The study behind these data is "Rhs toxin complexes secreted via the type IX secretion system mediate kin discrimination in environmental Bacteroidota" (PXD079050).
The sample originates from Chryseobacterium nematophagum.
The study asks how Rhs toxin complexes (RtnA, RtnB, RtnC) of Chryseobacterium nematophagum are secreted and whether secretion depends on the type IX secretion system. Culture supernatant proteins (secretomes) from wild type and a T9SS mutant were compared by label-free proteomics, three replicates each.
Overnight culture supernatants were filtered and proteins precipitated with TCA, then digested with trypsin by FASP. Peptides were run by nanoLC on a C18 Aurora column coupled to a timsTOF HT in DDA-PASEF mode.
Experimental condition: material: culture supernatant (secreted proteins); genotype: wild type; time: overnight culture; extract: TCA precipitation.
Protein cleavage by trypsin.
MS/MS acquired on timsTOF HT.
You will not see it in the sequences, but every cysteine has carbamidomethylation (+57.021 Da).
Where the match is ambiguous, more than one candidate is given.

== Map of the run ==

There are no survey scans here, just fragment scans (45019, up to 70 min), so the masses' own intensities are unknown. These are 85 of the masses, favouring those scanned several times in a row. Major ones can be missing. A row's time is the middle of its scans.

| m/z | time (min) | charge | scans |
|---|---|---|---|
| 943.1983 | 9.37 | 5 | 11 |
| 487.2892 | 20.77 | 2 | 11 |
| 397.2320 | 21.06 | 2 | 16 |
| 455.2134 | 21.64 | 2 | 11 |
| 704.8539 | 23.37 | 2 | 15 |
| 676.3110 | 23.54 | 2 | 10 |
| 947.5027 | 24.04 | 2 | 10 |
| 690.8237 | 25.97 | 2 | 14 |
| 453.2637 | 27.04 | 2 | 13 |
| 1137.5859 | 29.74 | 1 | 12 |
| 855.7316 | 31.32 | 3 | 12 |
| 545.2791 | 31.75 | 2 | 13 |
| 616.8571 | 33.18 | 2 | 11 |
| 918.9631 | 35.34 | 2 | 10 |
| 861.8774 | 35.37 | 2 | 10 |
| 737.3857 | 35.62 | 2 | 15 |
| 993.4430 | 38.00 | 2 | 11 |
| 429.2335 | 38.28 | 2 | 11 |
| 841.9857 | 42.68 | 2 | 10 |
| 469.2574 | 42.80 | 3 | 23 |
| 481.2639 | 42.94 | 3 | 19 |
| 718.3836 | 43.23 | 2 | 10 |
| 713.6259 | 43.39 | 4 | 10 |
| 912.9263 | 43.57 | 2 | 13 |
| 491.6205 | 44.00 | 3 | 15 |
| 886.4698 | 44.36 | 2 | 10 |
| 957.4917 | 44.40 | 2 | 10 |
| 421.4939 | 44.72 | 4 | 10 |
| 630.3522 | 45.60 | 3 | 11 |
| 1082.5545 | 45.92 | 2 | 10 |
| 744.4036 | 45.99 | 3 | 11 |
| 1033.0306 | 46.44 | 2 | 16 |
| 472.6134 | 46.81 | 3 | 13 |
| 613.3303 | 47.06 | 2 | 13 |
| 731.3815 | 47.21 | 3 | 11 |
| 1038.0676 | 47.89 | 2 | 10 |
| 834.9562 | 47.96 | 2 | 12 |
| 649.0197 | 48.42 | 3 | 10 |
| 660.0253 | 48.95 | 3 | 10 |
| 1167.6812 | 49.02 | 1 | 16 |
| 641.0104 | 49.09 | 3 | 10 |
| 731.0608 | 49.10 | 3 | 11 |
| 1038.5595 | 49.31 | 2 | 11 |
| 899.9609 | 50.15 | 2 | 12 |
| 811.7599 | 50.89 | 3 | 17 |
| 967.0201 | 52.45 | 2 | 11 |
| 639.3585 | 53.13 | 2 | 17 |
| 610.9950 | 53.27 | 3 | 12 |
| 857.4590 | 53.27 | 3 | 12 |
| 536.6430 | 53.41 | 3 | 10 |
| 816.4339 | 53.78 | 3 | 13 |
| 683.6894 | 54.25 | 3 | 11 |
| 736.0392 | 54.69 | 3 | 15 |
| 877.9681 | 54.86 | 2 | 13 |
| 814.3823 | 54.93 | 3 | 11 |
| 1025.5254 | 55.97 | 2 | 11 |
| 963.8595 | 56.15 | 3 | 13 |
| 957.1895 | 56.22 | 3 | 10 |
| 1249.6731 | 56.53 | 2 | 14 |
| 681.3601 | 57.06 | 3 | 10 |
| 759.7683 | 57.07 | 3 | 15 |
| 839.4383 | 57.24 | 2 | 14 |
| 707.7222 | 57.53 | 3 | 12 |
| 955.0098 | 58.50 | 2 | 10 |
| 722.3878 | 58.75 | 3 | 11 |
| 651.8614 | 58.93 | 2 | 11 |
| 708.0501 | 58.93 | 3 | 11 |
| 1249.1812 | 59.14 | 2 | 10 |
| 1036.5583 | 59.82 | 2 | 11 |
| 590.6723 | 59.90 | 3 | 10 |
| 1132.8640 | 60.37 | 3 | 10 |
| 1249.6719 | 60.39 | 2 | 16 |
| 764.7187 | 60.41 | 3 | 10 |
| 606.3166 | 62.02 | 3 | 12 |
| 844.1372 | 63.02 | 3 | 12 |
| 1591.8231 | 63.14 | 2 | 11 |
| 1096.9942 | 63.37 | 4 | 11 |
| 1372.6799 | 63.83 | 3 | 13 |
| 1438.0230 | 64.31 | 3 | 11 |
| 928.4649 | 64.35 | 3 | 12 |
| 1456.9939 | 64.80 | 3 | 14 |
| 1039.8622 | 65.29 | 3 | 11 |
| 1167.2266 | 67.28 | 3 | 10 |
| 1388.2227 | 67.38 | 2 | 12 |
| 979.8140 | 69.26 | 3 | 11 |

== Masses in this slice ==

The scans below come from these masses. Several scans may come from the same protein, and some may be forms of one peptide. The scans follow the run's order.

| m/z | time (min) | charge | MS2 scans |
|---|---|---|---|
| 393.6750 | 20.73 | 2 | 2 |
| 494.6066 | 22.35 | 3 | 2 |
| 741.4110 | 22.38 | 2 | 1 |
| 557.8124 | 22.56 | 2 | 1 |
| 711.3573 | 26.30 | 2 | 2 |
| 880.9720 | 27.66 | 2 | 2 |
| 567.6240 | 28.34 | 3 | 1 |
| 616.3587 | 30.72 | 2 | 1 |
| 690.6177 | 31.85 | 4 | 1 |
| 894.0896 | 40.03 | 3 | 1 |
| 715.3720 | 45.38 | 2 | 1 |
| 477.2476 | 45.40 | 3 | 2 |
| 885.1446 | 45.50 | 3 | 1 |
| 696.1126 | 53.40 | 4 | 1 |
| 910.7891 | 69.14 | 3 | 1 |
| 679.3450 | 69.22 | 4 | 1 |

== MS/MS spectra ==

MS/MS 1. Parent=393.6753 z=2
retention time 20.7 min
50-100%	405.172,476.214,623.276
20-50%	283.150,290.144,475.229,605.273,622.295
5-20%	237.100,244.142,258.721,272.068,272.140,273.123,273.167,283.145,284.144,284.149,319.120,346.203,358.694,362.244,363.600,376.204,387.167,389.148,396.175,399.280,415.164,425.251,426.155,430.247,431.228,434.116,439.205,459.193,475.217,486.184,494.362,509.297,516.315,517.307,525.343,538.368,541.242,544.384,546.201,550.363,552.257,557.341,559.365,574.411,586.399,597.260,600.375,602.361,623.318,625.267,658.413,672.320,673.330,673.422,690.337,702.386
Peak identities: y6 = 623.276, y6-H2O = 605.273
Proposed sequence: YSSGMNK, probability 0.30; or none of these, probability 0.70

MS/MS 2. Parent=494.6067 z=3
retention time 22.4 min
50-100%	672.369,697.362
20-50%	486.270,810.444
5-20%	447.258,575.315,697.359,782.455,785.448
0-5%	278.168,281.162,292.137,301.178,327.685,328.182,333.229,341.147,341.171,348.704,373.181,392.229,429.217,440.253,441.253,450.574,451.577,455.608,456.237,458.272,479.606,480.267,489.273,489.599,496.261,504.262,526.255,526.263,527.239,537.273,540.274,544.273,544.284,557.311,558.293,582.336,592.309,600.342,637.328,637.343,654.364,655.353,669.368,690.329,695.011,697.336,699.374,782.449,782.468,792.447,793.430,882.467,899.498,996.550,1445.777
Peak identities: y4 = 447.258, y5 = 575.315, y6 = 672.369, y7 = 785.448, y8 = 899.498, y9 = 996.550, b3 = 373.181, b4 = 486.270, b6 = 697.362, b7 = 810.444, y5-H2O = 557.311, y5-NH3 = 558.293, y6-H2O = 654.364, y6-NH3 = 655.353, y6-H2O^2 = 327.685, y8-NH3 = 882.467, y8-H2O^2 = 441.253, b7-H2O = 792.447, b7-NH3 = 793.430, a4 = 458.272, a6 = 669.368, a7 = 782.455, internal PQD = 341.147, internal PQDGK = 526.263
Proposed sequence: SRELPNLPQDGKK, probability 0.99

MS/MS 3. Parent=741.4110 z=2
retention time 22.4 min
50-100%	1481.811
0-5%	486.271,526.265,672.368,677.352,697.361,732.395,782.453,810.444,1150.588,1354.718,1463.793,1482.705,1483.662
Same neutral mass as scan 2, in a different charge state and at about the same time. Shared peaks include scan 2's b4, b6, b7 and y6.
Peak identities: y6 = 672.368, b4 = 486.271, b6 = 697.361, b7 = 810.444, b10 = 1150.588, a7 = 782.453, prec-H2O^2 = 732.395, prec = 1481.811
Proposed sequence: SRELPNLPQDGKK, probability 0.90

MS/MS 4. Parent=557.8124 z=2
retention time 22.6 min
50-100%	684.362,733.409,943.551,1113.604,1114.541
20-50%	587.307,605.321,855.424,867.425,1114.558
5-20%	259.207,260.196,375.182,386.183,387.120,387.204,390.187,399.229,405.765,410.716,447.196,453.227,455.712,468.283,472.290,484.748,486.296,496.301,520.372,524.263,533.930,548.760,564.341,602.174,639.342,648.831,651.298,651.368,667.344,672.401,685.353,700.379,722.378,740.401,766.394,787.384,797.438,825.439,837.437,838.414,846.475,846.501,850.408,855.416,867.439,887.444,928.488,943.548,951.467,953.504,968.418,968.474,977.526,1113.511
Peak identities: y2 = 260.196, y5 = 605.321, y6 = 733.409, y7 = 846.501, y8 = 943.548, b6 = 639.342, b7 = 740.401, b8 = 855.424, b9^2 = 484.748, y5-H2O = 587.307, b7-H2O = 722.378, b9-NH3 = 951.467, internal PLKE = 468.283, internal PLKETD = 684.362
Proposed sequence: GNPLKETDIK, probability 0.50; or GNPLKETDLK, probability 0.50
The I/L forms fit the peaks equally well.

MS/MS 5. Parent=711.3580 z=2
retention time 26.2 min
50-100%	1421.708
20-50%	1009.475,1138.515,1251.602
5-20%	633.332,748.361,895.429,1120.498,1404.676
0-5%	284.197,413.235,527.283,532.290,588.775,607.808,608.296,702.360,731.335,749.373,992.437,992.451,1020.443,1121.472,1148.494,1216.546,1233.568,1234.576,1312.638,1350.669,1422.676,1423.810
Peak identities: y4 = 532.290, y5 = 633.332, y6 = 748.361, y7 = 895.429, y8 = 1009.475, y9 = 1138.515, y10 = 1251.602, y11 = 1350.669, b3 = 284.197, b5 = 527.283, y6-NH3 = 731.335, y8-NH3 = 992.437, y9-H2O = 1120.498, y10-NH3 = 1234.576, prec = 1421.708
Proposed sequence: AVIENFDTNKDR, probability 0.99

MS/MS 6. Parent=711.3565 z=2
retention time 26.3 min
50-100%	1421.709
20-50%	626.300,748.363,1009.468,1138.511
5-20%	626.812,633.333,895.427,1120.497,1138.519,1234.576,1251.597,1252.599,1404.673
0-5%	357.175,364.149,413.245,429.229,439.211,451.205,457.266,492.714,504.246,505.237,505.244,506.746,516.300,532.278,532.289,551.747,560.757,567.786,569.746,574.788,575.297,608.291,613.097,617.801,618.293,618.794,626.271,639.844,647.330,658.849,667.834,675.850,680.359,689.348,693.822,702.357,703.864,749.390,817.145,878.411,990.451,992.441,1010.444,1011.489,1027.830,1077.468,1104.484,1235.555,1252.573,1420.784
Same precursor as scan 5 and at about the same time. The peaks in common include that scan's y4, y5, y6, y7, y8, y9 and y10.
Peak identities: y4 = 532.289, y5 = 633.333, y6 = 748.363, y7 = 895.427, y8 = 1009.468, y8^2 = 505.237, y9 = 1138.511, y10 = 1251.597, y10^2 = 626.300, b4 = 413.245, y7-NH3 = 878.411, y7-H2O^2 = 439.211, y8-NH3 = 992.441, y9-H2O = 1120.497, y9-H2O^2 = 560.757, y10-NH3 = 1234.576, prec-H2O^2 = 702.357, prec = 1421.709, internal IEN = 357.175, internal FDT = 364.149, internal IENF = 504.246
Proposed sequence: AVIENFDTNKDR, probability 0.99

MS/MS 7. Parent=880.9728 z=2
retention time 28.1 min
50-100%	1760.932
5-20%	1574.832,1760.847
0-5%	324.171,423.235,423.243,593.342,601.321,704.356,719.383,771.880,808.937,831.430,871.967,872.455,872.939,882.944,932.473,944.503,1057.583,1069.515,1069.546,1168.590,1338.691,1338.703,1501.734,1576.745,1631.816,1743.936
Peak identities: y7 = 704.356, y9 = 932.473, y10 = 1069.515, y11 = 1168.590, y13 = 1338.703, y14^2 = 719.383, y15 = 1574.832, y16^2 = 831.430, b3 = 324.171, b4 = 423.235, b6 = 593.342, b9 = 944.503, b10 = 1057.583, b12^2 = 601.321, b15 = 1501.734, prec-H2O^2 = 871.967, prec-NH3^2 = 872.455, prec = 1760.932
Proposed sequence: VSHVGIVHDIGSNGEIK, probability 0.99

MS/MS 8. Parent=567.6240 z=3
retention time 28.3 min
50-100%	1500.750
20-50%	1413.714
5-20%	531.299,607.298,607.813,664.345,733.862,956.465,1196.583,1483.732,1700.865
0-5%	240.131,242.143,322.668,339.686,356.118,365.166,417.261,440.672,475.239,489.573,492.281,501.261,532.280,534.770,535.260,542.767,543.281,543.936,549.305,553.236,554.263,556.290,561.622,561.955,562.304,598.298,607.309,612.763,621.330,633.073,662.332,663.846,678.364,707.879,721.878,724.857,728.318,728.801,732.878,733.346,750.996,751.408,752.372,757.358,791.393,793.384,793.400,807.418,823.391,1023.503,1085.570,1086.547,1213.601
Peak identities: y3 = 417.261, y4 = 531.299, y5 = 678.364, y5^2 = 339.686, y6 = 793.400, y7 = 956.465, y9 = 1213.601, y9^2 = 607.298, y10^2 = 663.846, y11 = 1413.714, y12 = 1500.750, y13^2 = 807.418, b9 = 1023.503, y9-NH3 = 1196.583, y9-H2O^2 = 598.298, y12-NH3 = 1483.732, prec-H2O^3 = 561.622, prec-NH3^3 = 561.955, prec = 1700.865, internal KYDF = 554.263
Proposed sequence: SLSSIEKYDFNNKR, probability 0.99

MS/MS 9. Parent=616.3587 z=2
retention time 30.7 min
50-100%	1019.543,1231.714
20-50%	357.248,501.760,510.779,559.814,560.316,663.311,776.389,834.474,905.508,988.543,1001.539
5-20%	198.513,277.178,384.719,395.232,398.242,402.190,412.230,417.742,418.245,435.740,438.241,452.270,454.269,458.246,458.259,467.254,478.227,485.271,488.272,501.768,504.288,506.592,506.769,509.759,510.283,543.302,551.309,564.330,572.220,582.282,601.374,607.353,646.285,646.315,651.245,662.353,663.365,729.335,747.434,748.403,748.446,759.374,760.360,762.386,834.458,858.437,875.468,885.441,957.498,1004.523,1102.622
Peak identities: y3 = 357.248, y6 = 747.434, y7 = 834.474, y7^2 = 417.742, y8 = 905.508, y9 = 1019.543, y9^2 = 510.283, y10^2 = 559.814, b4 = 398.242, b5 = 485.271, b8 = 875.468, b8^2 = 438.241, b9 = 988.543, b10^2 = 543.302, y4-H2O = 454.269, y9-H2O = 1001.539, y9-NH3^2 = 501.768, y10-NH3^2 = 551.309, b5-H2O = 467.254, b8-NH3 = 858.437, prec-H2O^2 = 607.353, internal SFKD = 478.227, y10^2 isotope = 560.316
Proposed sequence: IVNASFKDLPK, probability 0.99

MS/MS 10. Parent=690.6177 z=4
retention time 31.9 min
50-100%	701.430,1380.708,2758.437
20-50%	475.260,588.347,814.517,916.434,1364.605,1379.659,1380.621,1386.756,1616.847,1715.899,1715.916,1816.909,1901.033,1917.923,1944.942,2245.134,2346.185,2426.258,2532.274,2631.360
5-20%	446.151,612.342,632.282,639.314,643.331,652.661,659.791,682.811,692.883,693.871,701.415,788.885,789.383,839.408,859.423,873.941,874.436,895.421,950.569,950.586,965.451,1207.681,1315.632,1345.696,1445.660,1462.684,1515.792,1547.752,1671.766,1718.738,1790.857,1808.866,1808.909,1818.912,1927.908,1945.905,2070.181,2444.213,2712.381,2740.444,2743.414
Peak identities: y5 = 475.260, y6 = 588.347, y7 = 701.430, y8 = 814.517, y12^2 = 612.342, y13 = 1386.756, y13^2 = 693.871, y14 = 1515.792, y15 = 1616.847, y16 = 1715.899, y18 = 1901.033, y21 = 2245.134, y22 = 2346.185, y24 = 2532.274, y25 = 2631.360, b8 = 859.423, b9 = 916.434, b17 = 1808.866, b18 = 1945.905, b16-NH3^2 = 839.408, b17-H2O = 1790.857, b18-H2O = 1927.908, a18 = 1917.923, internal TDND = 446.151
Proposed sequence: KVSVTDNDGKVTEYSANHIIIATGAR, probability 0.99

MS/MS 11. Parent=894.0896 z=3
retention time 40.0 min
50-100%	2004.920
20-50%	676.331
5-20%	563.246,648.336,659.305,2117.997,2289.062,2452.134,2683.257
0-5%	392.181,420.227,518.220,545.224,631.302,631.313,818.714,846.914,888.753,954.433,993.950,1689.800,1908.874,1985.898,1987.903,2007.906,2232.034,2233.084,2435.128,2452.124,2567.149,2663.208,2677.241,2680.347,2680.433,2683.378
Peak identities: y17^2 = 954.433, y18 = 2004.920, y19 = 2117.997, y20 = 2232.034, y21 = 2289.062, y22 = 2452.124, y23 = 2567.149, b3 = 392.181, b5 = 563.246, b6 = 676.331, y18-NH3 = 1987.903, y18-H2O^2 = 993.950, b6-NH3 = 659.305, a6 = 648.336
Proposed sequence: IDYGNIPGCTYCHPEVASVGLTEK, probability 0.90

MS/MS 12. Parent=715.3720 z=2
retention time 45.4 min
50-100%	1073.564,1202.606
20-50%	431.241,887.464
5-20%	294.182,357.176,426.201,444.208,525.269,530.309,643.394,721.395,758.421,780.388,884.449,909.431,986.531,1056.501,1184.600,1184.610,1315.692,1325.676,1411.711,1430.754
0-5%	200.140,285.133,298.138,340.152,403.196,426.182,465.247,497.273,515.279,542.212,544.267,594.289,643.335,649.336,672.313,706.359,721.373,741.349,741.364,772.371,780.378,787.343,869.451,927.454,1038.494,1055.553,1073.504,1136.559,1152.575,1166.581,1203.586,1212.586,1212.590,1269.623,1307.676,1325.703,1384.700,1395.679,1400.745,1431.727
Peak identities: y2 = 294.182, y3 = 431.241, y4 = 530.309, y5 = 643.394, y6 = 758.421, y7 = 887.464, y8 = 986.531, y9 = 1073.564, y10 = 1202.606, y11 = 1315.692, b3 = 357.176, b4 = 444.208, b7 = 787.343, b10 = 1136.559, y7-H2O = 869.451, y9-H2O = 1055.553, y10-H2O = 1184.600, b3-NH3 = 340.152, b4-H2O = 426.201, b5-H2O = 525.269, a2 = 200.140, prec-H2O^2 = 706.359, internal HF = 285.133, internal DLVH = 465.247
Proposed sequence: NIESVEDLVHFK, probability 0.99

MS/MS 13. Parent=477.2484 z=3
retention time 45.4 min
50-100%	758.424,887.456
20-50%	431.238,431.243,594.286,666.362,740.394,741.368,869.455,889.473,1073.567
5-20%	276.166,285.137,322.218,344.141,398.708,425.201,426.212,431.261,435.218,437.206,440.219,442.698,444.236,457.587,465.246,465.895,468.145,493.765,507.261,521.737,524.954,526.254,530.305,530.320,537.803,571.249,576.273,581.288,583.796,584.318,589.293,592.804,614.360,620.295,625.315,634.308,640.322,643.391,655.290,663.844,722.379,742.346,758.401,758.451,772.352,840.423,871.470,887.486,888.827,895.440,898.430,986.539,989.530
The same neutral mass as scan 12, in a different charge state and at about the same time. The peaks in common include that scan's y3, y4, y5, y6, y7, y8 and y9.
Peak identities: y3 = 431.238, y4 = 530.305, y5 = 643.391, y6 = 758.424, y7 = 887.456, y7^2 = 444.236, y8 = 986.539, y8^2 = 493.765, y9 = 1073.567, y7-H2O = 869.455, y10-H2O^2 = 592.804, b5-NH3 = 526.254, b6-NH3 = 655.290, internal DLVH = 465.246
Proposed sequence: NIESVEDLVHFK, probability 0.99

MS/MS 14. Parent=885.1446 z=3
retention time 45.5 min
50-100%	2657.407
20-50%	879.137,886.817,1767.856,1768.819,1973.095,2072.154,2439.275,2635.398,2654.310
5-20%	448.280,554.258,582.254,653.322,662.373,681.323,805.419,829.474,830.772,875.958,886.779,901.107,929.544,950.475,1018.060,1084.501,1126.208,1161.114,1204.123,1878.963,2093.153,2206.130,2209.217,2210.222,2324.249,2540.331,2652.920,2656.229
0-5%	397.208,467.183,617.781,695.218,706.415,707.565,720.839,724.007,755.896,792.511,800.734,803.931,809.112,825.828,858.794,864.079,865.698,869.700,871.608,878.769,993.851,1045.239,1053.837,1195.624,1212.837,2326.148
Peak identities: y4 = 448.280, y6 = 662.373, y16^2 = 829.474, y18^2 = 929.544, y19 = 1973.095, y20 = 2072.154, y21 = 2209.217, y22 = 2324.249, y23 = 2439.275, y24 = 2540.331, b5 = 582.254, b6 = 681.323, b18 = 1878.963, b21 = 2206.130, a5 = 554.258, a6 = 653.322, prec-H2O^3 = 879.137, y21 isotope = 2210.222
Proposed sequence: ITDDHVDLSTGTVRPSLALVDISTK, probability 0.90

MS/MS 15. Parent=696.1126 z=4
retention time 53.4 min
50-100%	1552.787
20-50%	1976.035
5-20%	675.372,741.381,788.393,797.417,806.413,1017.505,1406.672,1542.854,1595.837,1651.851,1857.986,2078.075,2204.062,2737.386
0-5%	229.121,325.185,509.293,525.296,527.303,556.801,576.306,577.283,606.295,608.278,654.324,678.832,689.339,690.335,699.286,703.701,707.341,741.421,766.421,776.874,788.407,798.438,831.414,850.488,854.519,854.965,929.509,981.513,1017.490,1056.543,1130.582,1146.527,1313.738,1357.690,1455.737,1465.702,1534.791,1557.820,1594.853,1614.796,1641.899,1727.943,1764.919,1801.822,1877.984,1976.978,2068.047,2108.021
Peak identities: y6 = 741.421, y7 = 854.519, y9^2 = 556.801, y11^2 = 678.832, y12 = 1455.737, y13 = 1552.787, y14 = 1651.851, y15 = 1764.919, y17 = 1976.035, b6 = 675.372, b7 = 806.413, b9 = 1017.505, b10 = 1130.582, y13-H2O = 1534.791, b7-H2O = 788.407, internal VE = 229.121, internal PNI = 325.185, internal PVEDEE = 699.286
Proposed sequence: VTVVEFMPNIVPVEDEEISKHLEK, probability 0.90

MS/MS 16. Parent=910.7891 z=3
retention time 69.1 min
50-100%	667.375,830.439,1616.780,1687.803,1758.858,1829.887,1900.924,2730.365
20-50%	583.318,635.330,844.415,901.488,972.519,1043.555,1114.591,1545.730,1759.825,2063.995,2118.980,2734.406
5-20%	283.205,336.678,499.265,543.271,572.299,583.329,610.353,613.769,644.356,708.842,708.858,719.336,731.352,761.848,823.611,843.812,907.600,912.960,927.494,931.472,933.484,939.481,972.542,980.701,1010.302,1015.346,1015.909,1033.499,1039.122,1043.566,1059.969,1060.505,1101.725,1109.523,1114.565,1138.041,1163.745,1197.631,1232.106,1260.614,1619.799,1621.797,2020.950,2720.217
Peak identities: y5 = 610.353, y6 = 667.375, y7 = 830.439, y8 = 901.488, y9 = 972.519, y10 = 1043.555, y11 = 1114.591, y14^2 = 731.352, b5 = 572.299, b10^2 = 543.271, b12^2 = 635.330, b13^2 = 708.858, b14 = 1545.730, b15 = 1616.780, b16 = 1687.803, b16^2 = 844.415, b17 = 1758.858, b18 = 1829.887, b19 = 1900.924, b20 = 2063.995, prec = 2730.365
Proposed sequence: SIHPHPTVSEAIM(ox)EAAAAAYGEVIHI, probability 0.90

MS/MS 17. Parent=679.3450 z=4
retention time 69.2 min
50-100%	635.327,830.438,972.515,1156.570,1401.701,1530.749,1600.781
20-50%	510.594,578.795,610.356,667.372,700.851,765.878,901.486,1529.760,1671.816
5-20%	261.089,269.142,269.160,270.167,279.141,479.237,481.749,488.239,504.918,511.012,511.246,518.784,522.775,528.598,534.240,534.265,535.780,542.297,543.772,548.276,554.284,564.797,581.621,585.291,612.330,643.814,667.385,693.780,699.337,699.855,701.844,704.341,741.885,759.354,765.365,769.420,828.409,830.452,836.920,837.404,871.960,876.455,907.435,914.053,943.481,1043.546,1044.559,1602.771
Relative to scan 16, the neutral mass is about 15.99 Da lighter. Shared peaks include that scan's b12^2, y5, y6, y7, y8, y9 and y10. Shifted by that mass, divided by the ion's charge: that scan's b13^2 to 700.851, b14 to 1529.760, b15 to 1600.781, b16 to 1671.816.
Peak identities: y2 = 269.160, y5 = 610.356, y6 = 667.372, y7 = 830.438, y8 = 901.486, y9 = 972.515, y10 = 1043.546, y25^3 = 876.455, b11 = 1156.570, b11^2 = 578.795, b12^2 = 635.327, b13^2 = 700.851, b14 = 1529.760, b14^2 = 765.365, b14^3 = 510.594, b15 = 1600.781, b15^3 = 534.265, b16 = 1671.816, b17^3 = 581.621, b18^2 = 907.435, b5-H2O = 554.284, internal ME = 261.089, internal PTVSEA = 585.291
Proposed sequence: SIHPHPTVSEAIMEAAAAAYGEVIHI, probability 0.99

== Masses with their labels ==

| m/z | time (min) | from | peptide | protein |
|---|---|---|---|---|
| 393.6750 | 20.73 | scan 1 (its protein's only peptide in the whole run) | YSSGMNK (only a guess) | TonB-dependent receptor (A0A3M7TD79), if the peptide is right (rests on one peptide) |
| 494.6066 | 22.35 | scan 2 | SRELPNLPQDGKK | lpdA |
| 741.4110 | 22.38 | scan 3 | SRELPNLPQDGKK | lpdA |
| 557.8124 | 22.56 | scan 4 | GNPLKETDIK (I or L uncertain) | Leucine-rich repeat domain-containing protein (A0A3M7LBI9) |
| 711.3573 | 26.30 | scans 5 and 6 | AVIENFDTNKDR | Leucine-rich repeat domain-containing protein (A0A3M7LBI9) |
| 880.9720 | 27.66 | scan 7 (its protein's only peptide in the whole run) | VSHVGIVHDIGSNGEIK | NlpC/P60 family protein (A0A3M7TFK3) (rests on one peptide) |
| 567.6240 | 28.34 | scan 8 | SLSSIEKYDFNNKR | RHS repeat protein (A0A3M7LE61) |
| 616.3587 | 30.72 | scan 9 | IVNASFKDLPK | Leucine-rich repeat domain-containing protein (A0A3M7LBI9) |
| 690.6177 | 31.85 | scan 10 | KVSVTDNDGKVTEYSANHIIIATGAR | lpdA |
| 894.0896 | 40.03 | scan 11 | IDYGNIPGCTYCHPEVASVGLTEK | lpdA |
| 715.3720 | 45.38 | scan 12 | NIESVEDLVHFK | Leucine-rich repeat domain-containing protein (A0A3M7LBI9) |
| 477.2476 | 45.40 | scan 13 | NIESVEDLVHFK | Leucine-rich repeat domain-containing protein (A0A3M7LBI9) |
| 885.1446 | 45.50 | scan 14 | ITDDHVDLSTGTVRPSLALVDISTK | RHS repeat protein (A0A3M7LE61) |
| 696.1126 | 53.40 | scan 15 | VTVVEFMPNIVPVEDEEISKHLEK | lpdA |
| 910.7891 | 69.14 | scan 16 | SIHPHPTVSEAIM(ox)EAAAAAYGEVIHI | lpdA |
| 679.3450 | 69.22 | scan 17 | SIHPHPTVSEAIMEAAAAAYGEVIHI | lpdA |

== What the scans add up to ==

- Scans 2, 3, 10, 11, 15, 16 and 17: 5 peptides of Dihydrolipoyl dehydrogenase (lpdA, A0A3M7TG06). These scans cover residues 119-157, 197-220, 338-361 and 437-462 of its 462 residues.
- Scans 4, 5, 6, 9, 12 and 13: 4 peptides of Leucine-rich repeat domain-containing protein (D1632_07175, A0A3M7LBI9). These scans cover residues 34-45, 64-75, 129-139 and 189-198 of its 213 residues.
- Scans 8 and 14: 2 peptides of RHS repeat protein (D1632_05405, A0A3M7LE61). These scans cover residues 51-75 and 454-467 of its 1088 residues.